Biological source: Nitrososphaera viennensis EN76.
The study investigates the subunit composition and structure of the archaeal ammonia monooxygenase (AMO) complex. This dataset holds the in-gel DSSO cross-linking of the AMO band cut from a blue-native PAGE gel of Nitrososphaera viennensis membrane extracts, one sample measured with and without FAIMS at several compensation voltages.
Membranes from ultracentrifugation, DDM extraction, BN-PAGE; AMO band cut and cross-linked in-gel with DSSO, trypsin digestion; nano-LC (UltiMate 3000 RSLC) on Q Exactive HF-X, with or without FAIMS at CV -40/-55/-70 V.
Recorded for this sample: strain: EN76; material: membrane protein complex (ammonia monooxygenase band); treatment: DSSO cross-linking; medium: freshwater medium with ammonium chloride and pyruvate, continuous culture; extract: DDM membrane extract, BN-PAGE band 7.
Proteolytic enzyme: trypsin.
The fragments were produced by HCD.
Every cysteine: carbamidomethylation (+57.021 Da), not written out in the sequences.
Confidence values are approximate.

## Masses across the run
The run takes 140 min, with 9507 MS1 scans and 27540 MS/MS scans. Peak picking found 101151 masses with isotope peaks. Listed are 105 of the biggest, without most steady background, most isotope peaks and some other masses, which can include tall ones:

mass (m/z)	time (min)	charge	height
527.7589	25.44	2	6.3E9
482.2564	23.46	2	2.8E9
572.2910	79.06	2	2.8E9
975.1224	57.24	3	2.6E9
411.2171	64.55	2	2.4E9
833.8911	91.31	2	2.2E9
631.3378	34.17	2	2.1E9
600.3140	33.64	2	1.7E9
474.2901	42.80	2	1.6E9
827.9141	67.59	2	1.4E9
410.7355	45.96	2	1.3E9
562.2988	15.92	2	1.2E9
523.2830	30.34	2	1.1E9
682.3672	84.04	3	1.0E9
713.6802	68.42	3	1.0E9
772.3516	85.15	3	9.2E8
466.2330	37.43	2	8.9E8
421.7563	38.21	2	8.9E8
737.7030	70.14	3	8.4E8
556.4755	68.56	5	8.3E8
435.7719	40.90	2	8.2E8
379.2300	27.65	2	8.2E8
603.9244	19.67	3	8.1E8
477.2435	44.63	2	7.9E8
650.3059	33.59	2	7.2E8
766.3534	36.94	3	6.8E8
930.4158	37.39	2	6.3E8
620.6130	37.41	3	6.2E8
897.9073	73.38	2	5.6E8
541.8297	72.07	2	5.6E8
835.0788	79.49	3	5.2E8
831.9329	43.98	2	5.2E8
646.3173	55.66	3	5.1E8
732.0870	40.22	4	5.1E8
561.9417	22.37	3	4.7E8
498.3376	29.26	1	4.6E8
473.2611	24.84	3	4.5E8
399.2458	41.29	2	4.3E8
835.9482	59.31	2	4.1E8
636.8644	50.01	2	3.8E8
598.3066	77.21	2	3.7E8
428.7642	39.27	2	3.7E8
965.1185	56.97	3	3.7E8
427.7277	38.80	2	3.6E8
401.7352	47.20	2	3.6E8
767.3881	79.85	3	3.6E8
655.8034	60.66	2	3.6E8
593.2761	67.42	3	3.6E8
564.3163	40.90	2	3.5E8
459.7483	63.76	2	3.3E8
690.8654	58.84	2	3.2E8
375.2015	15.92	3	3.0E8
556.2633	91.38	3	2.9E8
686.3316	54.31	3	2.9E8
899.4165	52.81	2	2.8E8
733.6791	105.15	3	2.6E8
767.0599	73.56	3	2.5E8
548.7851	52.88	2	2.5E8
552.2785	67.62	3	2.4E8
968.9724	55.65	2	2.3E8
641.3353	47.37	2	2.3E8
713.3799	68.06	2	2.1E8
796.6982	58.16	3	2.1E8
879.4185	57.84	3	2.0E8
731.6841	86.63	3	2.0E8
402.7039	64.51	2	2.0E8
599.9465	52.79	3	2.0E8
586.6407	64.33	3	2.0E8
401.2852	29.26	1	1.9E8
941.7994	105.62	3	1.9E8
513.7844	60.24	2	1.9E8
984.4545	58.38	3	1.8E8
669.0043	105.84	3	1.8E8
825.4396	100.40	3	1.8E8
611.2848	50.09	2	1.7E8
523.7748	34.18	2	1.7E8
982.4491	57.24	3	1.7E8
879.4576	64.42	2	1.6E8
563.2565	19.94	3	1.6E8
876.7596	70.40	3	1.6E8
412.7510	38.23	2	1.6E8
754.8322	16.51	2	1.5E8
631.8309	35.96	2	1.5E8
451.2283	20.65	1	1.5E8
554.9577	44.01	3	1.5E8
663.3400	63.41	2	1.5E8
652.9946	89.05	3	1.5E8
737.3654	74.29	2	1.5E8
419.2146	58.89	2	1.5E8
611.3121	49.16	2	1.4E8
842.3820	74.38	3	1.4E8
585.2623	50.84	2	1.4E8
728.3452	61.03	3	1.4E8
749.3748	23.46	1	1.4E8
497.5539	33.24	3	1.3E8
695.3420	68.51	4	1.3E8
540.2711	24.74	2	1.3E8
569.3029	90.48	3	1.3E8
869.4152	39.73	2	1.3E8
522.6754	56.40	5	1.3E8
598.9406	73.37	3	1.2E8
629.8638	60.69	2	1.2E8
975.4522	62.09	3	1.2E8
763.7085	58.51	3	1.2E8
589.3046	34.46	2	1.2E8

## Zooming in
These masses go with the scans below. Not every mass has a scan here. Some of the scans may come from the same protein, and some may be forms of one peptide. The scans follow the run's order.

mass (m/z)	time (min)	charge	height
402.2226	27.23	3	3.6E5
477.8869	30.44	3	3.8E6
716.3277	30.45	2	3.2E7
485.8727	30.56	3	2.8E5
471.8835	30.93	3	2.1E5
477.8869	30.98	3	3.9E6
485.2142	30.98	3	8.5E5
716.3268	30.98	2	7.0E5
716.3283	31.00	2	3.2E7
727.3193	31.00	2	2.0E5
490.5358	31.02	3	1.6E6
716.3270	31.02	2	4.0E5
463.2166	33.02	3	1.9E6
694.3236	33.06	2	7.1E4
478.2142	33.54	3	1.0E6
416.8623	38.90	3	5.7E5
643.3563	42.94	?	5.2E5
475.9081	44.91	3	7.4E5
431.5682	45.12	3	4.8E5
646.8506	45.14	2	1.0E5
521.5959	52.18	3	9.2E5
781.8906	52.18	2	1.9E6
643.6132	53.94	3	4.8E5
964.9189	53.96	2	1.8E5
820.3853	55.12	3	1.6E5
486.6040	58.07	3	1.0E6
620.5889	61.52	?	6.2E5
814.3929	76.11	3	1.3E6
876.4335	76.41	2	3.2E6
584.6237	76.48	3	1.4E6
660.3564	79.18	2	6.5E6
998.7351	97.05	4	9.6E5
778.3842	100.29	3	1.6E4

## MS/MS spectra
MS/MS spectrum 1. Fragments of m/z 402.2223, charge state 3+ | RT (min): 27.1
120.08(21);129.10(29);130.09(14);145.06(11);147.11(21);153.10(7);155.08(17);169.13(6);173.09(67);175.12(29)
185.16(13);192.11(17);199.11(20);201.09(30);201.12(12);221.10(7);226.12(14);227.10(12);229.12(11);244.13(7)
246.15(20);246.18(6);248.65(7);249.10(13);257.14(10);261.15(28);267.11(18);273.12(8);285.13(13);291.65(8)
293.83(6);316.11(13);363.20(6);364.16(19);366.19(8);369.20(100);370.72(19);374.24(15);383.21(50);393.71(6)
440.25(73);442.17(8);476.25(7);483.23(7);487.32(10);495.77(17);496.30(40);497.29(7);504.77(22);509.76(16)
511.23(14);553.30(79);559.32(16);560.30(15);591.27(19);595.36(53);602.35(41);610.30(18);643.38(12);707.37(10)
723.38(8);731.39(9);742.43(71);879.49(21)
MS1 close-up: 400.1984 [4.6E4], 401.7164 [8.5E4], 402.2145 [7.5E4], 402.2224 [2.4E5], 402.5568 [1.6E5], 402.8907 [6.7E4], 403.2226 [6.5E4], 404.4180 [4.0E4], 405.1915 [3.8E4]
Candidates, best first:
1) VPEHFVLHAR [near certain]
Source protein: Peptide/opine/nickel ABC uptake transporter, permease protein (dppC, A0A060HKX8)
Explained peaks: 120.08 -> imm. F, 169.13 -> a2, 175.12 -> y1, 192.11 -> y3^2, 199.11 -> internal-PE-CO, 227.10 -> internal-PE, 246.15 -> y2, 248.65 -> y4^2, 249.10 -> internal-EH-H2O, 257.14 -> internal-HF-CO, 267.11 -> internal-EH, 285.13 -> internal-HF, 293.83 -> y7^3, 364.16 -> internal-PEH, 366.19 -> y3-NH3, 369.20 -> y9^3, 383.21 -> y3, 440.25 -> y7^2, 495.77 -> y8-H2O^2, 496.30 -> y4, 504.77 -> y8^2, 511.23 -> internal-PEHF, 553.30 -> y9^2, 595.36 -> y5, 610.30 -> b5, 723.38 -> internal-PEHFVL, 742.43 -> y6, 879.49 -> y7

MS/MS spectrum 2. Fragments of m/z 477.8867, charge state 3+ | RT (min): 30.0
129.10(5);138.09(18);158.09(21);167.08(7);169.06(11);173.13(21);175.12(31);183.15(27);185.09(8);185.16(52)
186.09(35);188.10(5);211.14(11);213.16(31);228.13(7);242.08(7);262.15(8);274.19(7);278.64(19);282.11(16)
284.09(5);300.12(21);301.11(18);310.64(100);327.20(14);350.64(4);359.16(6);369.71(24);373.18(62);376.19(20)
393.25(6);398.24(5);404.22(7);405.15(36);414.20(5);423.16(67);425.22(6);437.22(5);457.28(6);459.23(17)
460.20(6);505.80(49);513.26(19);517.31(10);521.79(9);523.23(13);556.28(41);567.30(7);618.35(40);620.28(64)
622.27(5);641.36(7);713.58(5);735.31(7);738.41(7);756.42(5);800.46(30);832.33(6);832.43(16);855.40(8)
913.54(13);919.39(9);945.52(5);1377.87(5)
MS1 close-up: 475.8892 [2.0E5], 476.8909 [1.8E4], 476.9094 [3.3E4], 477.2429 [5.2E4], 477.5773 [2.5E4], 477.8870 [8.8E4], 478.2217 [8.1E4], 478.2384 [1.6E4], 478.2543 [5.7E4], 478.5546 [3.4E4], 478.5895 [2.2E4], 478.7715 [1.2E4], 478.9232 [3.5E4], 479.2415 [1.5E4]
Candidates, best first:
1) VLNADPSDPM(ox)NSR [near certain]
Source protein: Uncharacterized protein (NVIE_1457, A0A060HQ44)
Explained peaks: 158.09 -> y1-NH3, 175.12 -> y1, 185.16 -> a2, 213.16 -> b2, 262.15 -> y2, 278.64 -> y5-CH4SO^2, 282.11 -> internal-DPS-H2O, 300.12 -> internal-DPS, 301.11 -> internal-NAD, 310.64 -> y5^2, 327.20 -> b3, 359.16 -> y3-NH3, 376.19 -> y3, 398.24 -> b4, 414.20 -> internal-LNAD, 459.23 -> y4-CH4SO, 460.20 -> y8^2, 513.26 -> b5, 523.23 -> y4, 556.28 -> y5-CH4SO, 620.28 -> y5, 735.31 -> y6, 855.40 -> y8-CH4SO, 919.39 -> y8

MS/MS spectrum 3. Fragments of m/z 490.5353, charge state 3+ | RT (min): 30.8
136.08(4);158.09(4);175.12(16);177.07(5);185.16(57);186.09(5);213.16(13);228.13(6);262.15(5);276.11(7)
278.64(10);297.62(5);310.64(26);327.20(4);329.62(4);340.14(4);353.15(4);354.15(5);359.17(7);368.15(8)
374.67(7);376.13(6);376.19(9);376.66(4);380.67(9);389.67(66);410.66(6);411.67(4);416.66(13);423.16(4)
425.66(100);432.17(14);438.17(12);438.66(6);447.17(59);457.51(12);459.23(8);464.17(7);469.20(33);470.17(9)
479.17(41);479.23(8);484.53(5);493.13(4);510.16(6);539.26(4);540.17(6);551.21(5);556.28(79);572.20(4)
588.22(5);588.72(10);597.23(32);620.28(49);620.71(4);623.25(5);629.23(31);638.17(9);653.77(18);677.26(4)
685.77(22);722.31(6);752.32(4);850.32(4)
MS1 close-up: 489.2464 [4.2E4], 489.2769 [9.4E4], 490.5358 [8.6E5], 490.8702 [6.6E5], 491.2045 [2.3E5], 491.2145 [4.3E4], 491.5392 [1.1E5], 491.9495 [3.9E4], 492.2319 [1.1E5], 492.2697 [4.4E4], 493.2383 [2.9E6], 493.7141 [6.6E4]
Against scan 2, the neutral mass is about 37.95 Da heavier. Shared peaks include scan 2's b2, b3, y1, y2, y3, y5 and y5^2. Shifted by that mass: that scan's b5 to 551.21.
Candidates, best first:
1) VLNADPSDPM(ox)NSR, carrying a calcium ion in place of two protons (+37.947 Da) at an undetermined site [very likely]
Source protein: Uncharacterized protein (NVIE_1457, A0A060HQ44)
Explained peaks: 158.09 -> y1-NH3, 175.12 -> y1, 185.16 -> a2, 213.16 -> b2, 262.15 -> y2, 278.64 -> y5-CH4SO^2, 310.64 -> y5^2, 327.20 -> b3, 359.17 -> y3-NH3, 376.19 -> y3, 457.51 -> y12^3, 459.23 -> y4-CH4SO, 469.20 -> precursor-CH4SO^3, 484.53 -> precursor-H2O^3, 551.21 -> b5, 556.28 -> y5-CH4SO, 572.20 -> y10^2, 597.23 -> y11-CH4SO^2, 620.28 -> y5, 620.71 -> y11-NH3^2, 629.23 -> y11^2, 653.77 -> y12-CH4SO^2, 685.77 -> y12^2, 850.32 -> b8

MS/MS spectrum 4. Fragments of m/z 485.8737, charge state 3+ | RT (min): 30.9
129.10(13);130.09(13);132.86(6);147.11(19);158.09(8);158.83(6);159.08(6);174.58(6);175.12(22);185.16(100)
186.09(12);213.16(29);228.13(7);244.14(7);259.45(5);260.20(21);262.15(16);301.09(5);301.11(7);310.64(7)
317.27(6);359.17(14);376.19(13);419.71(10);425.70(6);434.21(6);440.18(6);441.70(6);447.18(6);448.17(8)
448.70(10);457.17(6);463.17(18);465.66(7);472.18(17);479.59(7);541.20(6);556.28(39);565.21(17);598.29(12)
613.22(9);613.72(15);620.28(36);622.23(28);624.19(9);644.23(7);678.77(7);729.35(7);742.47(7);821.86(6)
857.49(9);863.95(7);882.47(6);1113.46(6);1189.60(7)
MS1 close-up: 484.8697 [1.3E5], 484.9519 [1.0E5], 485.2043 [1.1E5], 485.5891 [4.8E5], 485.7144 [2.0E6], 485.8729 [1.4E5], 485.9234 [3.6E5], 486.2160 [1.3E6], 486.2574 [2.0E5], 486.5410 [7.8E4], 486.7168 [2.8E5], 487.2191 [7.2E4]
Relative to scan 2, this peptide measures about 23.96 Da heavier. The peaks in common include scan 2's b2, y1, y2, y3, y5 and y5^2. Moved by the same mass, divided by the ion's charge: that scan's y8^2 to 472.18.
Candidates, best first:
1) VLNADPSDPM(ox)NSR + an aluminium ion in place of three protons (+23.958 Da) (site open) [likely]
2) VLNADPSDP(ox)MNSR, carrying an aluminium ion in place of three protons (+23.958 Da) at an undetermined site [long shot]
Source protein: Uncharacterized protein (NVIE_1457, A0A060HQ44)
Explained peaks (top candidate): 158.09 -> y1-NH3, 175.12 -> y1, 185.16 -> a2, 186.09 -> internal-NA, 213.16 -> b2, 228.13 -> internal-LN, 244.14 -> y2-H2O, 262.15 -> y2, 301.11 -> internal-NAD, 310.64 -> y5^2, 359.17 -> y3-NH3, 376.19 -> y3, 440.18 -> y8-CH4SO^2, 463.17 -> y8-H2O^2, 472.18 -> y8^2, 556.28 -> y5-CH4SO, 565.21 -> y10^2, 613.22 -> y11-H2O^2, 613.72 -> y11-NH3^2, 620.28 -> y5, 622.23 -> y11^2, 678.77 -> y12^2

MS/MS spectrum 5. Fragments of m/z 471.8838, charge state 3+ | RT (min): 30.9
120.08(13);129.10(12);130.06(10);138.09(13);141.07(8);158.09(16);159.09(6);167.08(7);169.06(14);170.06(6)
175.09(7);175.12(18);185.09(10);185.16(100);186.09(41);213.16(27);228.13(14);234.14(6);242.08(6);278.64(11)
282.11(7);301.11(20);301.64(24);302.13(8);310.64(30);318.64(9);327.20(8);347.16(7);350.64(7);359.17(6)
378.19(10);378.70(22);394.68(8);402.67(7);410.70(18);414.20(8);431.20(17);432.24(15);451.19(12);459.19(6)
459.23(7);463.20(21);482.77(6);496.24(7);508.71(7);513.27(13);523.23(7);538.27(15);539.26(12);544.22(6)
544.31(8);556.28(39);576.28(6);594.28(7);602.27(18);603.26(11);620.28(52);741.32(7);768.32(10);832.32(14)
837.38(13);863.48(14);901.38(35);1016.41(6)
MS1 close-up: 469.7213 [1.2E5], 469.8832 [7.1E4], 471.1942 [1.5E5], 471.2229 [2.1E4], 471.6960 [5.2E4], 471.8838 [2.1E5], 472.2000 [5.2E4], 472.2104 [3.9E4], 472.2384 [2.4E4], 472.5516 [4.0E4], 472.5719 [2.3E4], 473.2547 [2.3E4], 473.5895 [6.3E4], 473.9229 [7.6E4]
Compared with scan 2, this peptide measures about 18.01 Da lighter. The peaks in common include that scan's b2, b3, b5, y1, y4, y5 and y5^2. Moved by the same mass, divided by the ion's charge: that scan's y8 to 901.38, y8^2 to 451.19.
Candidates, best first:
1) VLNADPS(-h2o)DPM(ox)NSR [toss-up]
2) VLNADPSD(-h2o)PM(ox)NSR [long shot]
Source protein: Uncharacterized protein (NVIE_1457, A0A060HQ44)
Explained peaks (top candidate): 158.09 -> y1-NH3, 167.08 -> internal-PS(-h2o), 175.12 -> y1, 185.16 -> a2, 186.09 -> internal-NA, 213.16 -> b2, 228.13 -> internal-LN, 278.64 -> y5-CH4SO^2, 282.11 -> internal-DPS(-h2o), 301.11 -> internal-NAD, 301.64 -> y5-H2O^2, 302.13 -> y5-NH3^2, 310.64 -> y5^2, 327.20 -> b3, 359.17 -> y3-NH3, 402.67 -> y7^2, 414.20 -> internal-LNAD, 451.19 -> y8^2, 459.23 -> y4-CH4SO, 496.24 -> b5-NH3, 508.71 -> y9^2, 513.27 -> b5, 523.23 -> y4, 544.22 -> y10^2, 556.28 -> y5-CH4SO, 602.27 -> y5-H2O, 620.28 -> y5, 837.38 -> y8-CH4SO, 901.38 -> y8, 1016.41 -> y9

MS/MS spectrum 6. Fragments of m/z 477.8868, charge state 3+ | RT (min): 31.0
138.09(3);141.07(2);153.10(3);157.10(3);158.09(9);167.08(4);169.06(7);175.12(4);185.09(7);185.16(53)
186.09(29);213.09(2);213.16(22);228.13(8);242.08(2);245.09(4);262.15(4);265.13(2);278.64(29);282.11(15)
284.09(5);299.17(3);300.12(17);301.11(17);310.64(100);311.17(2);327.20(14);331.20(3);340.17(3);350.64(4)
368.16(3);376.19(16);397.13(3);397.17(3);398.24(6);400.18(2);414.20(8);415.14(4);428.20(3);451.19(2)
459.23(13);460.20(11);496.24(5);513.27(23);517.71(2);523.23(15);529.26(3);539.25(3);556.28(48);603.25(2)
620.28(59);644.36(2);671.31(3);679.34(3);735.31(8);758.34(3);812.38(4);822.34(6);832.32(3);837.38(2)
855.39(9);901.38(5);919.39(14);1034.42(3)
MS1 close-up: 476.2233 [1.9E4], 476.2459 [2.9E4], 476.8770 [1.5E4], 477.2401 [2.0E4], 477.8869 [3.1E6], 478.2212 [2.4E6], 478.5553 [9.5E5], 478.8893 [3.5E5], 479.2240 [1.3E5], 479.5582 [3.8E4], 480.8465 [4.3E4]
The same precursor as scan 2. The peaks in common include scan 2's y2, y3, y4, y5, y5^2, y6, y8 and y8^2.
Candidates, best first:
1) VLNADPSDPM(ox)NSR [near certain]
Source protein: Uncharacterized protein (NVIE_1457, A0A060HQ44)
Explained peaks: 157.10 -> internal-PS-CO, 158.09 -> y1-NH3, 167.08 -> internal-PS-H2O, 175.12 -> y1, 185.09 -> internal-PS, 185.16 -> a2, 186.09 -> internal-NA, 213.09 -> internal-DP, 213.16 -> b2, 228.13 -> internal-LN, 245.09 -> internal-PM(ox), 262.15 -> y2, 278.64 -> y5-CH4SO^2, 282.11 -> internal-DPS-H2O, 299.17 -> internal-LNA, 300.12 -> internal-DPS, 301.11 -> internal-NAD, 310.64 -> y5^2, 327.20 -> b3, 368.16 -> y6^2, 376.19 -> y3, 397.17 -> internal-PSDP, 398.24 -> b4, 414.20 -> internal-LNAD, 415.14 -> internal-DPSD, 428.20 -> y8-CH4SO^2, 451.19 -> y8-H2O^2, 459.23 -> y4-CH4SO, 460.20 -> y8^2, 496.24 -> b5-NH3, 513.27 -> b5, 517.71 -> y9^2, 523.23 -> y4, 556.28 -> y5-CH4SO, 603.25 -> y5-NH3, 620.28 -> y5, 671.31 -> y6-CH4SO, 679.34 -> b7-H2O, 735.31 -> y6, 758.34 -> y7-CH4SO, 812.38 -> b8, 822.34 -> y7, 855.39 -> y8-CH4SO, 901.38 -> y8-H2O, 919.39 -> y8, 1034.42 -> y9

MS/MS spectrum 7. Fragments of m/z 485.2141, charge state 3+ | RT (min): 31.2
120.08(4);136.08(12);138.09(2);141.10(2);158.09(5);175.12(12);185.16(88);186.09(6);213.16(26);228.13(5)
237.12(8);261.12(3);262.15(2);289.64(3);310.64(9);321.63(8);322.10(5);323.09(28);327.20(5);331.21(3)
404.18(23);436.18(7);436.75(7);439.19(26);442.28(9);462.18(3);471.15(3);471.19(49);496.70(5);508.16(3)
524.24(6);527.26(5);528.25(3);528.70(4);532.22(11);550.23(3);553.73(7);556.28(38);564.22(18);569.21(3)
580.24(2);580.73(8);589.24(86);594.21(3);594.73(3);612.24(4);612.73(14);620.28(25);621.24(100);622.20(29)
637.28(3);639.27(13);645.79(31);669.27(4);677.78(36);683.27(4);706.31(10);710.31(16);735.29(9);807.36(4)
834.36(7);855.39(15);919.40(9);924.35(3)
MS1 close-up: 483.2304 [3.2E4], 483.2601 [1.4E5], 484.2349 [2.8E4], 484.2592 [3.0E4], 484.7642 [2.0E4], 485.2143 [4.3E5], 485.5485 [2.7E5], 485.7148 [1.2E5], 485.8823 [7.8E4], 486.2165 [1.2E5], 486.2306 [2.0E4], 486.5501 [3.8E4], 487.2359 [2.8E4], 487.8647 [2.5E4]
Compared with scan 6, the neutral mass is about 21.98 Da heavier. Recurring here: that scan's b2, b3, y1, y2, y5 and y5^2. Shifted by that mass, divided by the ion's charge: scan 6's b8 to 834.36, y8^2 to 471.19, y9^2 to 528.70.
Candidates, best first:
1) VLNADPSDPM(ox)NSR, carrying a sodium ion in place of a proton (+21.982 Da) at an undetermined site [very likely]
Source protein: Uncharacterized protein (NVIE_1457, A0A060HQ44)
Explained peaks: 158.09 -> y1-NH3, 175.12 -> y1, 185.16 -> a2, 186.09 -> internal-NA, 213.16 -> b2, 228.13 -> internal-LN, 262.15 -> y2, 310.64 -> y5^2, 322.10 -> internal-PSD(na), 327.20 -> b3, 439.19 -> y8-CH4SO^2, 462.18 -> y8-H2O^2, 471.19 -> y8^2, 496.70 -> y9-CH4SO^2, 528.70 -> y9^2, 532.22 -> y10-CH4SO^2, 556.28 -> y5-CH4SO, 564.22 -> y10^2, 589.24 -> y11-CH4SO^2, 612.24 -> y11-H2O^2, 612.73 -> y11-NH3^2, 620.28 -> y5, 621.24 -> y11^2, 645.79 -> y12-CH4SO^2, 669.27 -> y12-NH3^2, 677.78 -> y12^2, 834.36 -> b8, 924.35 -> y8-NH3

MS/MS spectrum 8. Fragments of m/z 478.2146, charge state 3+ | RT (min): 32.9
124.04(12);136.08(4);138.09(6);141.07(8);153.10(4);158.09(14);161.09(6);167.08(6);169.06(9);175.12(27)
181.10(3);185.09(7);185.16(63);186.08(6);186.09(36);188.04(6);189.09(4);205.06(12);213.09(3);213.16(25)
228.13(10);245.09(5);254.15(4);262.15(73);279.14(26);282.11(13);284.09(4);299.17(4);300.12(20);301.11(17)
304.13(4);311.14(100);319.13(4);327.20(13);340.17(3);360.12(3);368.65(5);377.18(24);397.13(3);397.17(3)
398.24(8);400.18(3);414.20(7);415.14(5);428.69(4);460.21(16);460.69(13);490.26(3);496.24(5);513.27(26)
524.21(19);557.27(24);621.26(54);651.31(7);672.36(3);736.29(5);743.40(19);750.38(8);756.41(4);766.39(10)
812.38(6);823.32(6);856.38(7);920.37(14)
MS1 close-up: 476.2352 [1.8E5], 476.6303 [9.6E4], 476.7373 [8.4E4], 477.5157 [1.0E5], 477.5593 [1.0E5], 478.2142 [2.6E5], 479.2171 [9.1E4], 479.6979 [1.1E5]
Relative to scan 6, this peptide measures about 0.98 Da heavier. Shared peaks include that scan's b2, b3, b4, b5, b8, y1 and y2. Moved by the same mass, divided by the ion's charge: that scan's y3 to 377.18, y4 to 524.21, y5 to 621.26, y5^2 to 311.14, y6 to 736.29.
Candidates, best first:
1) VLNADPSDPM(ox)N(deam)SR [near certain]
Source protein: Uncharacterized protein (NVIE_1457, A0A060HQ44)
Explained peaks: 158.09 -> y1-NH3, 167.08 -> internal-PS-H2O, 175.12 -> y1, 185.09 -> internal-PS, 185.16 -> a2, 186.09 -> internal-NA, 213.09 -> internal-DP, 213.16 -> b2, 228.13 -> internal-LN, 245.09 -> internal-PM(ox), 262.15 -> y2, 279.14 -> y5-CH4SO^2, 282.11 -> internal-DPS-H2O, 299.17 -> internal-LNA, 300.12 -> internal-DPS, 301.11 -> internal-NAD, 311.14 -> y5^2, 327.20 -> b3, 360.12 -> internal-DPM(ox), 368.65 -> y6^2, 377.18 -> y3, 397.17 -> internal-PSDP, 398.24 -> b4, 414.20 -> internal-LNAD, 415.14 -> internal-DPSD, 428.69 -> y8-CH4SO^2, 460.21 -> y4-CH4SO, 460.69 -> y8^2, 496.24 -> b5-NH3, 513.27 -> b5, 524.21 -> y4, 557.27 -> y5-CH4SO, 621.26 -> y5, 736.29 -> y6, 812.38 -> b8, 823.32 -> y7, 856.38 -> y8-CH4SO, 920.37 -> y8

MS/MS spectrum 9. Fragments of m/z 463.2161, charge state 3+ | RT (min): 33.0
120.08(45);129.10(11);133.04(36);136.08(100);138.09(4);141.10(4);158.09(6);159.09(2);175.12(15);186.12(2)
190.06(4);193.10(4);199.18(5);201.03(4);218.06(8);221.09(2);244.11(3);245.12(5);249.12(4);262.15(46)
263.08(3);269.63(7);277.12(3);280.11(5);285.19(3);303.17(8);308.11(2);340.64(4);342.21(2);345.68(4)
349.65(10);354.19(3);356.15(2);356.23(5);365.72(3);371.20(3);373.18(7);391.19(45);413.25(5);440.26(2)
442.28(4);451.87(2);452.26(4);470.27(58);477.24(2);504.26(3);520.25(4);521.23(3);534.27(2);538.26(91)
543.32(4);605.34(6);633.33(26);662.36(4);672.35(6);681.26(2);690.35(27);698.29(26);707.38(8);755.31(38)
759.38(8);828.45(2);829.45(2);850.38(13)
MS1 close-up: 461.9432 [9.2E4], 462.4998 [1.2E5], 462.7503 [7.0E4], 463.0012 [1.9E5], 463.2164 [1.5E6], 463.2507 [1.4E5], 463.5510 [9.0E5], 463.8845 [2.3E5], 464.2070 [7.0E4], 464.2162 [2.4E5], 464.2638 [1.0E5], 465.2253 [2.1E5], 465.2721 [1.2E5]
Candidates, best first:
1) KGVAGGYGCFESR [near certain]
Source protein: Uncharacterized protein (NVIE_1457, A0A060HQ44)
Explained peaks: 120.08 -> imm. F, 133.04 -> imm. C(cam), 136.08 -> imm. Y, 158.09 -> y1-NH3, 175.12 -> y1, 186.12 -> b2, 190.06 -> internal-GC-CO, 193.10 -> internal-GY-CO, 218.06 -> internal-GC, 221.09 -> internal-GY, 245.12 -> y2-NH3, 249.12 -> internal-FE-CO, 262.15 -> y2, 269.63 -> y4^2, 277.12 -> internal-FE, 280.11 -> internal-CF-CO, 285.19 -> b3, 308.11 -> internal-CF, 340.64 -> y5-H2O^2, 345.68 -> b8^2, 349.65 -> y5^2, 356.23 -> b4, 373.18 -> y3-H2O, 391.19 -> y3, 413.25 -> b5, 442.28 -> a6, 452.26 -> b6-H2O, 470.27 -> b6, 520.25 -> y4-H2O, 521.23 -> y4-NH3, 538.26 -> y4, 605.34 -> a7, 633.33 -> b7, 662.36 -> a8, 681.26 -> y5-NH3, 690.35 -> b8, 698.29 -> y5, 755.31 -> y6, 850.38 -> b9

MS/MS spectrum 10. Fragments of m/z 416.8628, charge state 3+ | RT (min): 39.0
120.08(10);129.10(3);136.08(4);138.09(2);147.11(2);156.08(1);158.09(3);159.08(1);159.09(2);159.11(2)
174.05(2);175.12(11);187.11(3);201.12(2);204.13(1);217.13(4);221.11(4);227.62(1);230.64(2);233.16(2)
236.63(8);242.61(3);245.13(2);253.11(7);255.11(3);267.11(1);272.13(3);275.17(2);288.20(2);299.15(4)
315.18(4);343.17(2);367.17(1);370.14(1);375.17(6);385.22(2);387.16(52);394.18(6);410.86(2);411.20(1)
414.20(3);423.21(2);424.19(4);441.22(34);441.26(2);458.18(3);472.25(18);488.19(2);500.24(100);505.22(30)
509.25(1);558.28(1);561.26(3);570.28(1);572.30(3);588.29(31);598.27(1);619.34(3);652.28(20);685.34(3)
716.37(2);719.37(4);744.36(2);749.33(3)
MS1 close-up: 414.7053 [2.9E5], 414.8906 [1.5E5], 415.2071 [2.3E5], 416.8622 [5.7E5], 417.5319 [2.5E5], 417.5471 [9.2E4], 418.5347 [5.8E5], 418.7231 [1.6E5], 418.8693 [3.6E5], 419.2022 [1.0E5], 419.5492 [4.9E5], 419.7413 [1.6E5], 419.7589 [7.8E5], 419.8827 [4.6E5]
Candidates, best first:
1) DRDLPFGS(-h2o)GM(ox)R [very likely]
Source protein: tRNA (guanine(46)-N(7))-methyltransferase (NVIE_015460, A0A060HKM2)
Explained peaks: 120.08 -> imm. F, 158.09 -> y1-NH3, 175.12 -> y1, 217.13 -> internal-PF-CO, 221.11 -> y5-CH4SO^2, 245.13 -> internal-PF, 253.11 -> y5^2, 255.11 -> b2-NH3, 272.13 -> b2, 299.15 -> b5^2, 315.18 -> y3-CH4SO, 343.17 -> y7-CH4SO^2, 370.14 -> b3-NH3, 375.17 -> y7^2, 385.22 -> internal-RDL, 387.16 -> b3, 410.86 -> precursor-H2O^3, 441.22 -> y5-CH4SO, 472.25 -> a4, 488.19 -> y5-NH3, 500.24 -> b4, 505.22 -> y5, 588.29 -> y6-CH4SO, 652.28 -> y6, 685.34 -> y7-CH4SO, 716.37 -> a6, 744.36 -> b6, 749.33 -> y7

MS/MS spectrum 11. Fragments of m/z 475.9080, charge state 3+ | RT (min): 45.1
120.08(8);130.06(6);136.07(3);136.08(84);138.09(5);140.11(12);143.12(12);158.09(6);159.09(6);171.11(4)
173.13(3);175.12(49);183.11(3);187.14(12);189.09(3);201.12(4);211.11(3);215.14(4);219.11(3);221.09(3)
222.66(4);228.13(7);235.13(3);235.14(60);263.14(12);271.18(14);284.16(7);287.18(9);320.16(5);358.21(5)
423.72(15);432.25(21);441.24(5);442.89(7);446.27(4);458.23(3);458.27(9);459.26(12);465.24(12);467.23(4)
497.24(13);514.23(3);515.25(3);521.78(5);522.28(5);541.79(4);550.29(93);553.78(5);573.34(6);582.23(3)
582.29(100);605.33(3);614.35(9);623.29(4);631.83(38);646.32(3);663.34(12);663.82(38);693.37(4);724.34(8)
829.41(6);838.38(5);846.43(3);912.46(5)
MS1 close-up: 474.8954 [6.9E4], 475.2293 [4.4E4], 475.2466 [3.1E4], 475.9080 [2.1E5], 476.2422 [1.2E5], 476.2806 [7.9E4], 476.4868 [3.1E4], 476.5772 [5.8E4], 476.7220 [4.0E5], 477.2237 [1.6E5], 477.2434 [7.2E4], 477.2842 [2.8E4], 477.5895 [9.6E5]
Candidates, best first:
1) VYGLM(ox)GTDELRR [near certain]
Source protein: Peptide/opine/nickel ABC uptake transporter, permease protein (dppC, A0A060HKX8)
Explained peaks: 136.08 -> imm. Y, 143.12 -> internal-GL-CO, 158.09 -> y1-NH3, 171.11 -> internal-GL, 175.12 -> y1, 221.09 -> internal-YG, 222.66 -> y3^2, 235.14 -> a2, 263.14 -> b2, 287.18 -> y4^2, 320.16 -> b3, 423.72 -> y7^2, 442.89 -> y11^3, 465.24 -> y8-CH4SO^2, 497.24 -> y8^2, 521.78 -> y9-CH4SO^2, 522.28 -> y9-CH4SO^2+i, 550.29 -> y10-CH4SO^2, 553.78 -> y9^2, 573.34 -> y4, 582.29 -> y10^2, 631.83 -> y11-CH4SO^2, 663.82 -> y11^2, 829.41 -> y7-NH3, 846.43 -> y7

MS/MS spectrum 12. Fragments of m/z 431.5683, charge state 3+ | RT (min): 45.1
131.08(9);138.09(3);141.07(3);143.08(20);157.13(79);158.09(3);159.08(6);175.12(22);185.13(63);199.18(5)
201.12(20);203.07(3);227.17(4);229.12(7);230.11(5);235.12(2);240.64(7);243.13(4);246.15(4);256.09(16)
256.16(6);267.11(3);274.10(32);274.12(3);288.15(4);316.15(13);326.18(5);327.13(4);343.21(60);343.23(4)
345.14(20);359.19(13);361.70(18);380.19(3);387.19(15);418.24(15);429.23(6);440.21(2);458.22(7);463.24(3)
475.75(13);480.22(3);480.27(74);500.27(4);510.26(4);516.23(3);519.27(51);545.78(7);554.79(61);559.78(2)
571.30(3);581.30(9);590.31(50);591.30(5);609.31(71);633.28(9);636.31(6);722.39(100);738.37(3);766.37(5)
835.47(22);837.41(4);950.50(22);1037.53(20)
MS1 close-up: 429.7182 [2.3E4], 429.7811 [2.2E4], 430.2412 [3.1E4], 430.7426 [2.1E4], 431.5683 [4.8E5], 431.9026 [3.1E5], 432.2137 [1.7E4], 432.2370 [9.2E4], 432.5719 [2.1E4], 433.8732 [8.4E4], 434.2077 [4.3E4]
Candidates, best first:
1) IAASDILEHPAR [near certain]
Source protein: Putative transcriptional regulator (NVIE_001130, A0A060HFZ8)
Explained peaks: 131.08 -> internal-AS-CO, 141.07 -> internal-AS-H2O, 143.08 -> internal-AA, 157.13 -> a2, 158.09 -> y1-NH3, 159.08 -> internal-AS, 175.12 -> y1, 185.13 -> b2, 199.18 -> internal-IL-CO, 201.12 -> internal-DI-CO, 203.07 -> internal-SD, 227.17 -> internal-IL, 229.12 -> internal-DI, 230.11 -> internal-AAS, 235.12 -> internal-HP, 240.64 -> y4^2, 243.13 -> internal-LE, 246.15 -> y2, 256.09 -> internal-ASD-H2O, 256.16 -> b3, 267.11 -> internal-EH, 274.10 -> internal-ASD, 316.15 -> internal-SDI, 326.18 -> y3-NH3, 343.21 -> y3, 345.14 -> internal-AASD, 361.70 -> y6^2, 380.19 -> internal-LEH, 387.19 -> internal-ASDI, 418.24 -> y7^2, 429.23 -> internal-SDIL, 440.21 -> b5-H2O, 458.22 -> b5, 463.24 -> y4-NH3, 480.27 -> y4, 510.26 -> y9-H2O^2, 519.27 -> y9^2, 545.78 -> y10-H2O^2, 554.79 -> y10^2, 571.30 -> b6, 581.30 -> y11-H2O^2, 590.31 -> y11^2, 591.30 -> y5-H2O, 609.31 -> y5, 722.39 -> y6, 835.47 -> y7, 1037.53 -> y9

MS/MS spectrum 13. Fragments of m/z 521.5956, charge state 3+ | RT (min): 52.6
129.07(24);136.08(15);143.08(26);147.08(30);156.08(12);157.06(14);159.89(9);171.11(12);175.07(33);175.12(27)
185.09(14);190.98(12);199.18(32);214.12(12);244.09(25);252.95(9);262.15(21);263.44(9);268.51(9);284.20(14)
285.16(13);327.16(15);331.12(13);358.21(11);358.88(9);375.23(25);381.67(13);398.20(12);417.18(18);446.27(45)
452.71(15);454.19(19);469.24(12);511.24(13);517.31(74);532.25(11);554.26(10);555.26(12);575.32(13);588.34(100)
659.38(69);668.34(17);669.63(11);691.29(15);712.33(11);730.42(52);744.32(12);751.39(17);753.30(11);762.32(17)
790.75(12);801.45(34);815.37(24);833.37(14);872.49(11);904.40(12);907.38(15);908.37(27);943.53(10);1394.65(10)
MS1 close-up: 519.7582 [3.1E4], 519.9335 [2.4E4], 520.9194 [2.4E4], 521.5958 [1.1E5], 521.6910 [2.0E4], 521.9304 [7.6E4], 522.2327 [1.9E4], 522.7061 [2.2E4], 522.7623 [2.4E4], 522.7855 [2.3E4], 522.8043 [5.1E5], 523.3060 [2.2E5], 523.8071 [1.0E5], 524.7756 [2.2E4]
Candidates, best first:
1) SSSSSPSAAAAAAAAISR [near certain]
Source protein: Peptide/opine/nickel ABC uptake transporter, permease protein (dppC, A0A060HKX8)
Explained peaks: 143.08 -> internal-AA, 147.08 -> a2, 157.06 -> b2-H2O, 175.07 -> b2, 175.12 -> y1, 185.09 -> internal-SP, 214.12 -> internal-AAA, 244.09 -> b3-H2O, 262.15 -> y2, 285.16 -> internal-AAAA, 327.16 -> internal-PSAA, 331.12 -> b4-H2O, 358.21 -> y3-NH3, 375.23 -> y3, 398.20 -> internal-PSAAA, 446.27 -> y4, 469.24 -> internal-PSAAAA, 517.31 -> y5, 588.34 -> y6, 659.38 -> y7, 691.29 -> b8, 730.42 -> y8, 744.32 -> b9-H2O, 762.32 -> b9, 801.45 -> y9, 833.37 -> b10, 872.49 -> y10, 904.40 -> b11, 943.53 -> y11

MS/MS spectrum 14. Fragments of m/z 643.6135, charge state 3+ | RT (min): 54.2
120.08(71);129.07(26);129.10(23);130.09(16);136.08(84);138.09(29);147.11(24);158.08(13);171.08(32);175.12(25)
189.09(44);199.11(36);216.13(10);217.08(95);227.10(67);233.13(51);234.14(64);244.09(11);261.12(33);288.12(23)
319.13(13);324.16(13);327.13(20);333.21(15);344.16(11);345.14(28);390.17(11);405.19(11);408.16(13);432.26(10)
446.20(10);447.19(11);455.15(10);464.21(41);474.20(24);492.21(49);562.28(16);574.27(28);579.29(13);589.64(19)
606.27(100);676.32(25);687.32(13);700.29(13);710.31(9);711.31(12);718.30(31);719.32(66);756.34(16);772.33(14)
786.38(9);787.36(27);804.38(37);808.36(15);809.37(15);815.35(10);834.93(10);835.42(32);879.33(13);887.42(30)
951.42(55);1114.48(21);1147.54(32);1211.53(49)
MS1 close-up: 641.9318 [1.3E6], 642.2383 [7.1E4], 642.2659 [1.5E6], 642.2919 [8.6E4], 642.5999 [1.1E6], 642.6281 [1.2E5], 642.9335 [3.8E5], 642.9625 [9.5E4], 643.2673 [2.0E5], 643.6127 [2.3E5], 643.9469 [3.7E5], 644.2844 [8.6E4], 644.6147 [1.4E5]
Candidates, best first:
1) TDAGFPEPYM(ox)QNNDVSK [near certain]
Source protein: Uncharacterized protein (NVIE_1457, A0A060HQ44)
Explained peaks: 120.08 -> imm. F, 129.07 -> internal-AG, 129.10 -> y1-H2O, 130.09 -> y1-NH3, 136.08 -> imm. Y, 147.11 -> y1, 189.09 -> a2, 199.11 -> internal-PE-CO, 216.13 -> y2-H2O, 217.08 -> b2, 227.10 -> internal-PE, 233.13 -> internal-PY-CO, 234.14 -> y2, 244.09 -> internal-DAG, 261.12 -> internal-PY, 288.12 -> b3, 324.16 -> internal-PEP, 327.13 -> b4-H2O, 333.21 -> y3, 345.14 -> b4, 390.17 -> internal-EPY, 408.16 -> internal-PYM(ox), 464.21 -> a5, 474.20 -> b5-H2O, 492.21 -> b5, 562.28 -> y5, 574.27 -> y10-CH4SO^2, 606.27 -> y10^2, 676.32 -> y6, 687.32 -> y12-CH4SO^2, 700.29 -> b7-H2O, 710.31 -> y12-H2O^2, 718.30 -> b7, 719.32 -> y12^2, 786.38 -> y7-H2O, 787.36 -> y7-NH3, 804.38 -> y7, 815.35 -> b8, 887.42 -> y8-CH4SO, 951.42 -> y8, 1114.48 -> y9, 1147.54 -> y10-CH4SO, 1211.53 -> y10

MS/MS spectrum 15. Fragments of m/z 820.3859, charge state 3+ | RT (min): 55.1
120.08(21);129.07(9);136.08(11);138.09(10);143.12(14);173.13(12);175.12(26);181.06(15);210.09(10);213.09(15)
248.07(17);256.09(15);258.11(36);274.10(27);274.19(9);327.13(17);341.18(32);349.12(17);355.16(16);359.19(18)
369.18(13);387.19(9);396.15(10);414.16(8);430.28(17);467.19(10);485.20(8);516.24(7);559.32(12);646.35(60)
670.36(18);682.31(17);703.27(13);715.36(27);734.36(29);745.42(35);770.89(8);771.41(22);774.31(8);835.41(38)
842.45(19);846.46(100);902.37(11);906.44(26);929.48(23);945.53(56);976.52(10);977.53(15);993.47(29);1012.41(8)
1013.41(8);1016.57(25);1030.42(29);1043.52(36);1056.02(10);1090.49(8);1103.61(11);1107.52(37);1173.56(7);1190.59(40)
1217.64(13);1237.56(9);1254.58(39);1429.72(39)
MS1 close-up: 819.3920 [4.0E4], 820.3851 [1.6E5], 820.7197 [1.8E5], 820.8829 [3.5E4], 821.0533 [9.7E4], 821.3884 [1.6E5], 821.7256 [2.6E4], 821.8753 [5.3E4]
Candidates, best first:
1) SCTPAGEAGAQPDNSAVTVSEGVVR [near certain]
Source protein: Uncharacterized protein (NVIE_1457, A0A060HQ44)
Explained peaks: 129.07 -> internal-AG, 175.12 -> y1, 213.09 -> internal-PD, 248.07 -> b2, 256.09 -> internal-SEG-H2O, 258.11 -> internal-AGE, 274.10 -> internal-SEG, 274.19 -> y2, 327.13 -> internal-PDN, 349.12 -> b3, 355.16 -> internal-PAGE, 359.19 -> internal-SAVT, 414.16 -> internal-PDNS, 430.28 -> y4, 485.20 -> internal-PDNSA, 559.32 -> y5, 646.35 -> y6, 703.27 -> b7, 715.36 -> y14^2, 745.42 -> y7, 774.31 -> b8, 846.46 -> y8, 902.37 -> b10, 945.53 -> y9, 1012.41 -> b11-H2O, 1013.41 -> b11-H2O+i, 1016.57 -> y10, 1030.42 -> b11, 1056.02 -> y22^2, 1103.61 -> y11, 1217.64 -> y12, 1429.72 -> y14

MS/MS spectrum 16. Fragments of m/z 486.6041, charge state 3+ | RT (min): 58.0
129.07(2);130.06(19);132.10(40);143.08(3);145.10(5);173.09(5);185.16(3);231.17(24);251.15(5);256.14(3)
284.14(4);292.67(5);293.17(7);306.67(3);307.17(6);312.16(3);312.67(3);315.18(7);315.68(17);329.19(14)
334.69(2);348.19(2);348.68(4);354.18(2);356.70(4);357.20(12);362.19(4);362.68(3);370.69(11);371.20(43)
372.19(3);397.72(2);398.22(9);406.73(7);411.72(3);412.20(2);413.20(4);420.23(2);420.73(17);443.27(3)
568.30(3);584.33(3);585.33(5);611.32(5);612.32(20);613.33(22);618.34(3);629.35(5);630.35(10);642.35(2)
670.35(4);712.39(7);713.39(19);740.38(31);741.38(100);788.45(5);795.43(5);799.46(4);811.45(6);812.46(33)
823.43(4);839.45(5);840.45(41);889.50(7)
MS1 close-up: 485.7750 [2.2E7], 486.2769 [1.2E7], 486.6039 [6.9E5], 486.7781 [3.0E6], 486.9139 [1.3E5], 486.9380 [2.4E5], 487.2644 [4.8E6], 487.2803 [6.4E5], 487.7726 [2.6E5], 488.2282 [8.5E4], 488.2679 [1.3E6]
Candidates, best first:
1) AAGATPVTGLEQTLK as its M+1 isotope [likely]
Source protein: Uncharacterized protein (NVIE_1457, A0A060HQ44), if the peptide is right
Explained peaks: 143.08 -> b2, 354.18 -> b5-H2O, 372.19 -> b5, 618.34 -> y5, 629.35 -> y12^2, 788.45 -> y7, 889.50 -> y8

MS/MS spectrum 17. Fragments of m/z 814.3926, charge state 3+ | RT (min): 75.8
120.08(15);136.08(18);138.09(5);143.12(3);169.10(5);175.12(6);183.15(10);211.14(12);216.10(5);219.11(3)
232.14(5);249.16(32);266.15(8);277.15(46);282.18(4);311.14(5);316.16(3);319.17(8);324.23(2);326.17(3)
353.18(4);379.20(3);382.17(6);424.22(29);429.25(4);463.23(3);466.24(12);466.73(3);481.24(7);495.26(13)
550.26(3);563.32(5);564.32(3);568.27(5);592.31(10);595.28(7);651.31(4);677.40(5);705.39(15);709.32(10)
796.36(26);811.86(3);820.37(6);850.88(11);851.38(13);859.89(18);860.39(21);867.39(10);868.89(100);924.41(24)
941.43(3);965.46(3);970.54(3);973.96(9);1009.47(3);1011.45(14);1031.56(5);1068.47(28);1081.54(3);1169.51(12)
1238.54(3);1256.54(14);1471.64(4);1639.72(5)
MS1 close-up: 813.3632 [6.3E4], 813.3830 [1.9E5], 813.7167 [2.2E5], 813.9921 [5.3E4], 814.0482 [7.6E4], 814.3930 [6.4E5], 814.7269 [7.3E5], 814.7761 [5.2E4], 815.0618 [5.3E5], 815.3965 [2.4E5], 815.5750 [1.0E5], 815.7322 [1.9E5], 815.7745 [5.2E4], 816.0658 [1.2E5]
Candidates, best first:
1) IYFAPLPPASQSTGSGASNEFSGR [near certain]
Source protein: Peptide/opine/nickel ABC uptake transporter, permease protein (dppC, A0A060HKX8)
Explained peaks: 120.08 -> imm. F, 136.08 -> imm. Y, 169.10 -> internal-AP, 175.12 -> y1, 183.15 -> internal-PL-CO, 211.14 -> internal-PL, 216.10 -> internal-SQ, 219.11 -> internal-FA, 232.14 -> y2, 249.16 -> a2, 266.15 -> internal-PPA, 277.15 -> b2, 282.18 -> internal-APL, 311.14 -> internal-YF, 316.16 -> internal-FAP, 319.17 -> y3, 353.18 -> internal-PPAS, 382.17 -> internal-YFA, 424.22 -> b3, 429.25 -> internal-FAPL, 466.24 -> y4, 481.24 -> internal-PPASQ, 495.26 -> b4, 563.32 -> internal-PLPPAS, 564.32 -> a5, 568.27 -> internal-PPASQS, 592.31 -> b5, 595.28 -> y5, 677.40 -> a6, 705.39 -> b6, 709.32 -> y6, 796.36 -> y7, 811.86 -> y17-NH3^2, 820.37 -> y17^2, 859.89 -> y18-H2O^2, 860.39 -> y18-NH3^2, 867.39 -> y8, 868.89 -> y18^2, 924.41 -> y9, 970.54 -> b9, 973.96 -> y20^2, 1009.47 -> y21^2, 1011.45 -> y10, 1068.47 -> y11, 1169.51 -> y12, 1238.54 -> y13-H2O, 1256.54 -> y13, 1471.64 -> y15, 1639.72 -> y17

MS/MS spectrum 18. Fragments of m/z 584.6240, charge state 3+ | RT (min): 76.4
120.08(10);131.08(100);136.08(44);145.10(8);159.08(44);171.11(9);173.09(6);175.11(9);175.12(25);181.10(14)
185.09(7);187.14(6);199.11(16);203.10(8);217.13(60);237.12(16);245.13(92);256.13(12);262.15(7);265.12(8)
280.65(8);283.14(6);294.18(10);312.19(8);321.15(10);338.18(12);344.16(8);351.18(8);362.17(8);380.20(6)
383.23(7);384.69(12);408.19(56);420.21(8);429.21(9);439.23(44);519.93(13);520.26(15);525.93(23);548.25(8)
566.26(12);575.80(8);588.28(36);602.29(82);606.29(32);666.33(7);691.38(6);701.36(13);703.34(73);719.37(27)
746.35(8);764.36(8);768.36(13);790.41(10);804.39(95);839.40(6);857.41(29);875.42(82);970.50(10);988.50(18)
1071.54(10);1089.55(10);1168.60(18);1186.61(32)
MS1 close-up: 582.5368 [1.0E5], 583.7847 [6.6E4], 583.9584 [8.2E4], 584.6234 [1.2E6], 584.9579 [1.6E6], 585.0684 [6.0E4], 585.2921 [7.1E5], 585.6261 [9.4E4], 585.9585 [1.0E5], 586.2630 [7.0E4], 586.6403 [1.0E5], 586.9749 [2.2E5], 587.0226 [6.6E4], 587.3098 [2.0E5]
Candidates, best first:
1) SAPFYPTIATTYTYR [near certain]
Source protein: Uncharacterized protein (NVIE_1457, A0A060HQ44)
Explained peaks: 120.08 -> imm. F, 131.08 -> a2, 136.08 -> imm. Y, 145.10 -> internal-AT-CO, 159.08 -> b2, 171.11 -> internal-PT-CO, 173.09 -> internal-AT, 175.11 -> internal-TT-CO, 175.12 -> y1, 181.10 -> internal-PT-H2O, 185.09 -> internal-TT-H2O, 199.11 -> internal-PT, 203.10 -> internal-TT, 217.13 -> internal-PF-CO, 237.12 -> internal-TY-CO, 245.13 -> internal-PF, 256.13 -> b3, 265.12 -> internal-TY, 294.18 -> internal-PTI-H2O, 312.19 -> internal-PTI, 321.15 -> y2-NH3, 338.18 -> y2, 344.16 -> internal-YPT-H2O, 362.17 -> internal-YPT, 383.23 -> internal-PTIA, 408.19 -> internal-PFY, 429.21 -> y7-H2O^2, 439.23 -> y3, 548.25 -> b5-H2O, 566.26 -> b5, 602.29 -> y4, 606.29 -> internal-PFYPT, 666.33 -> y11-H2O^2, 703.34 -> y5, 719.37 -> internal-PFYPTI, 746.35 -> b7-H2O, 764.36 -> b7, 804.39 -> y6, 857.41 -> y7-H2O, 875.42 -> y7, 970.50 -> y8-H2O, 988.50 -> y8, 1071.54 -> y9-H2O, 1089.55 -> y9, 1168.60 -> y10-H2O, 1186.61 -> y10

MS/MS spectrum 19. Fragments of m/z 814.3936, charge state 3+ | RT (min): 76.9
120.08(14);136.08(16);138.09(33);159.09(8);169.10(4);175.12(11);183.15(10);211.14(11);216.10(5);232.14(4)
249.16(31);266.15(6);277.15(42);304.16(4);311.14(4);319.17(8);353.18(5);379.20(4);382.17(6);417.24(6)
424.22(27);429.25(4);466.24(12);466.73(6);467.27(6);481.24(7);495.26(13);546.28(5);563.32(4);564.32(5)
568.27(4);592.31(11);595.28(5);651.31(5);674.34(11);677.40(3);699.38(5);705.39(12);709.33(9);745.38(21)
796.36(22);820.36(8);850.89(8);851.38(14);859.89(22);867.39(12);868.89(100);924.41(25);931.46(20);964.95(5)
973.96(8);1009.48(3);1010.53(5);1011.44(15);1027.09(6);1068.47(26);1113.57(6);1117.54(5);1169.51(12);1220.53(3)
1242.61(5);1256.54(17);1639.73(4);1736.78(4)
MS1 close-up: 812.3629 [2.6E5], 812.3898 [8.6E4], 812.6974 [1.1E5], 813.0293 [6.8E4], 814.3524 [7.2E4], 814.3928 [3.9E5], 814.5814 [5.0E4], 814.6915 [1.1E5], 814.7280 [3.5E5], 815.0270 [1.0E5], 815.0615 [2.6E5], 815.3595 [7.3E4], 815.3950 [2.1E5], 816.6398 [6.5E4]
Same precursor as scan 17. Shared peaks include scan 17's y11, y12, y13, y17, y17^2, y18^2, y20^2 and y21^2.
Candidates, best first:
1) IYFAPLPPASQSTGSGASNEFSGR [near certain]
Source protein: Peptide/opine/nickel ABC uptake transporter, permease protein (dppC, A0A060HKX8)
Explained peaks: 120.08 -> imm. F, 136.08 -> imm. Y, 169.10 -> internal-AP, 175.12 -> y1, 183.15 -> internal-PL-CO, 211.14 -> internal-PL, 216.10 -> internal-SQ, 232.14 -> y2, 249.16 -> a2, 266.15 -> internal-PPA, 277.15 -> b2, 311.14 -> internal-YF, 319.17 -> y3, 353.18 -> internal-PPAS, 382.17 -> internal-YFA, 424.22 -> b3, 429.25 -> internal-FAPL, 466.24 -> y4, 481.24 -> internal-PPASQ, 495.26 -> b4, 564.32 -> a5, 568.27 -> internal-PPASQS, 592.31 -> b5, 595.28 -> y5, 677.40 -> a6, 705.39 -> b6, 709.33 -> y6, 796.36 -> y7, 820.36 -> y17^2, 859.89 -> y18-H2O^2, 867.39 -> y8, 868.89 -> y18^2, 924.41 -> y9, 964.95 -> y20-H2O^2, 973.96 -> y20^2, 1009.48 -> y21^2, 1011.44 -> y10, 1068.47 -> y11, 1169.51 -> y12, 1256.54 -> y13, 1639.73 -> y17, 1736.78 -> y18

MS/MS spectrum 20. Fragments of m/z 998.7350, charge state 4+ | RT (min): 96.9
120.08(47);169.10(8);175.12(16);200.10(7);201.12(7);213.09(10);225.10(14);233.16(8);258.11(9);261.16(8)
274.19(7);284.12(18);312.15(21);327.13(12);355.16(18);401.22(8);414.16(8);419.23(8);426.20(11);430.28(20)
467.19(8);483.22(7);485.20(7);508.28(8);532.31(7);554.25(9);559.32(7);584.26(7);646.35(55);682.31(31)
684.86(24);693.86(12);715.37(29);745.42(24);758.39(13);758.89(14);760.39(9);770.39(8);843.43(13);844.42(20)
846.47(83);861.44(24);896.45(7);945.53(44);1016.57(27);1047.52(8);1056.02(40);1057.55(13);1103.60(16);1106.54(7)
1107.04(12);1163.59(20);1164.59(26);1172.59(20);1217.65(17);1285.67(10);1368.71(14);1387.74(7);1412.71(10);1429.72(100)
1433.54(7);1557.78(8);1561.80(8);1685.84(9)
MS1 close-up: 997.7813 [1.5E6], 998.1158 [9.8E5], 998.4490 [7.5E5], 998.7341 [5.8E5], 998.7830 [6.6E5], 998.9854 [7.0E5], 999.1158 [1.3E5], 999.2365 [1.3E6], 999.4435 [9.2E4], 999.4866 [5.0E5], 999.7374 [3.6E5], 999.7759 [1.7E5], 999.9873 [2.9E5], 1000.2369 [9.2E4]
Against scan 15, the neutral mass is about 1532.78 Da heavier. Recurring here: that scan's y8, y9, y10, y11, y12, y14, y14^2 and y22^2.
Candidates, best first:
1) IFGTINNTPVDLTFSCTPAGEAGAQPDNSAVTVSEGVVR [near certain]
Source protein: Uncharacterized protein (NVIE_1457, A0A060HQ44)
Explained peaks: 120.08 -> imm. F, 169.10 -> internal-PA, 175.12 -> y1, 200.10 -> internal-AQ, 201.12 -> internal-VT, 213.09 -> internal-PD, 233.16 -> a2, 258.11 -> internal-AGE, 261.16 -> b2, 274.19 -> y2, 312.15 -> internal-PVD, 327.13 -> internal-PDN, 355.16 -> internal-PAGE, 401.22 -> b4-H2O, 414.16 -> internal-PDNS, 419.23 -> b4, 426.20 -> internal-PAGEA, 430.28 -> y4, 483.22 -> internal-PAGEAG, 485.20 -> internal-PDNSA, 532.31 -> b5, 559.32 -> y5, 584.26 -> internal-PDNSAV, 646.35 -> b6, 715.37 -> y14^2, 745.42 -> y7, 760.39 -> b7, 770.39 -> y15-H2O^2, 844.42 -> b8-NH3, 846.47 -> y8, 861.44 -> b8, 945.53 -> y9, 1016.57 -> y10, 1056.02 -> y22^2, 1103.60 -> y11, 1106.54 -> y23^2, 1107.04 -> y23^2+i, 1172.59 -> b11, 1217.65 -> y12, 1285.67 -> b12, 1368.71 -> b13-H2O, 1412.71 -> y14-NH3, 1429.72 -> y14, 1557.78 -> y15, 1685.84 -> y17

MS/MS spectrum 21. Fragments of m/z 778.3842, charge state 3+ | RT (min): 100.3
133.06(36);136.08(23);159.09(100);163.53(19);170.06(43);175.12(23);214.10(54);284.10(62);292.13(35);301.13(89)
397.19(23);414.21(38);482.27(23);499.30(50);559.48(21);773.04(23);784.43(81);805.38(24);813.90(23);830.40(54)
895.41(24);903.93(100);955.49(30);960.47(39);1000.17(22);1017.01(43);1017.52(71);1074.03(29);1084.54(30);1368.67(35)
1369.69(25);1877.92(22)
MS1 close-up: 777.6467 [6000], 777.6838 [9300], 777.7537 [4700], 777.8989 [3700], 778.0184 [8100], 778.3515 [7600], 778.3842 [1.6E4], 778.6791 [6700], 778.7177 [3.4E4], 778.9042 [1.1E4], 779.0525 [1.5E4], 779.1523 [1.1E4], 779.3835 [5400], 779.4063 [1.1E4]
Candidates, best first:
1) WNLIYQFFHEGNPSTPLNR [near certain]
Source protein: tRNA (guanine(46)-N(7))-methyltransferase (NVIE_015460, A0A060HKM2)
Explained peaks: 136.08 -> imm. Y, 159.09 -> imm. W, 175.12 -> y1, 284.10 -> b2-NH3, 292.13 -> internal-YQ, 301.13 -> b2, 397.19 -> b3-NH3, 414.21 -> b3, 482.27 -> y4-NH3, 499.30 -> y4, 784.43 -> y7, 895.41 -> y15-NH3^2, 903.93 -> y15^2, 955.49 -> y9, 960.47 -> y16^2, 1017.01 -> y17^2, 1017.52 -> y17^2+i, 1074.03 -> y18^2, 1084.54 -> y10, 1368.67 -> y12

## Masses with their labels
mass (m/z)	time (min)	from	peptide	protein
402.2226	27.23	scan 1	VPEHFVLHAR	dppC
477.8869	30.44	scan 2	VLNADPSDPM(ox)NSR	Uncharacterized protein (A0A060HQ44)
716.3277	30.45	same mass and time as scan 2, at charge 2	VLNADPSDPM(ox)NSR	Uncharacterized protein (A0A060HQ44)
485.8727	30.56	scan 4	VLNADPSDPM(ox)NSR and an aluminium ion in place of three protons (+23.958 Da), position not fixed by the fragments (site uncertain)	Uncharacterized protein (A0A060HQ44)
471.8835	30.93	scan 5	VLNADPS(-h2o)DPM(ox)NSR (site uncertain)	Uncharacterized protein (A0A060HQ44)
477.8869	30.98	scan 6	VLNADPSDPM(ox)NSR	Uncharacterized protein (A0A060HQ44)
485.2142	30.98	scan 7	VLNADPSDPM(ox)NSR with a sodium ion in place of a proton (+21.982 Da) (unlocalised)	Uncharacterized protein (A0A060HQ44)
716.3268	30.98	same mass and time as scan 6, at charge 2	VLNADPSDPM(ox)NSR	Uncharacterized protein (A0A060HQ44)
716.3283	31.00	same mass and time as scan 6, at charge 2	VLNADPSDPM(ox)NSR	Uncharacterized protein (A0A060HQ44)
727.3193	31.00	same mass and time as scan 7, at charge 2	VLNADPSDPM(ox)NSR plus a sodium ion in place of a proton (+21.982 Da), site not determined	Uncharacterized protein (A0A060HQ44)
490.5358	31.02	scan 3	VLNADPSDPM(ox)NSR and a calcium ion in place of two protons (+37.947 Da), position not fixed by the fragments	Uncharacterized protein (A0A060HQ44)
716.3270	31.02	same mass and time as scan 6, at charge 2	VLNADPSDPM(ox)NSR	Uncharacterized protein (A0A060HQ44)
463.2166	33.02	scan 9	KGVAGGYGCFESR	Uncharacterized protein (A0A060HQ44)
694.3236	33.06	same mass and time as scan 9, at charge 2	KGVAGGYGCFESR	Uncharacterized protein (A0A060HQ44)
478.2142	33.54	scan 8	VLNADPSDPM(ox)N(deam)SR	Uncharacterized protein (A0A060HQ44)
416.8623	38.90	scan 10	DRDLPFGS(-h2o)GM(ox)R	tRNA (guanine(46)-N(7))-methyltransferase (A0A060HKM2)
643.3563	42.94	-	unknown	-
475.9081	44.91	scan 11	VYGLM(ox)GTDELRR	dppC
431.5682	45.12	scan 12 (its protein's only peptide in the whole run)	IAASDILEHPAR	Putative transcriptional regulator (A0A060HFZ8) (rests on one peptide)
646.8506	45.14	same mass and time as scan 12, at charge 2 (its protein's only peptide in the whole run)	IAASDILEHPAR	Putative transcriptional regulator (A0A060HFZ8) (rests on one peptide)
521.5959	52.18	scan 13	SSSSSPSAAAAAAAAISR	dppC
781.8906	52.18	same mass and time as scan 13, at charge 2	SSSSSPSAAAAAAAAISR	dppC
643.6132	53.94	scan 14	TDAGFPEPYM(ox)QNNDVSK	Uncharacterized protein (A0A060HQ44)
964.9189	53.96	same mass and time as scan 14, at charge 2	TDAGFPEPYM(ox)QNNDVSK	Uncharacterized protein (A0A060HQ44)
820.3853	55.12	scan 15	SCTPAGEAGAQPDNSAVTVSEGVVR	Uncharacterized protein (A0A060HQ44)
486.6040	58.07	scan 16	AAGATPVTGLEQTLK as its M+1 isotope (uncertain)	Uncharacterized protein (A0A060HQ44), if the peptide is right
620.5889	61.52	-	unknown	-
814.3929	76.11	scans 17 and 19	IYFAPLPPASQSTGSGASNEFSGR	dppC
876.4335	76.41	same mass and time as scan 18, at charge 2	SAPFYPTIATTYTYR	Uncharacterized protein (A0A060HQ44)
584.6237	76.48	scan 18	SAPFYPTIATTYTYR	Uncharacterized protein (A0A060HQ44)
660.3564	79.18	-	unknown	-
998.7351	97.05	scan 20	IFGTINNTPVDLTFSCTPAGEAGAQPDNSAVTVSEGVVR	Uncharacterized protein (A0A060HQ44)
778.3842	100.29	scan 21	WNLIYQFFHEGNPSTPLNR	tRNA (guanine(46)-N(7))-methyltransferase (A0A060HKM2)

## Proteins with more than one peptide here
- Scans 1, 11, 13, 17 and 19: 4 peptides of Peptide/opine/nickel ABC uptake transporter, permease protein (dppC, A0A060HKX8). These scans cover residues 5-22, 90-99, 160-183 and 255-266 of its 482 residues.
- Scans 2, 3, 4, 5, 6, 7, 8, 9, 14, 15, 18 and 20: 6 peptides of Uncharacterized protein (NVIE_1457, A0A060HQ44). These scans cover residues 62-74 and 114-197 of its 251 residues. Scan 16 may belong here too.
- Scans 10 and 21: 2 peptides of tRNA (guanine(46)-N(7))-methyltransferase (NVIE_015460, A0A060HKM2). These scans cover residues 160-170 and 576-594 of its 778 residues.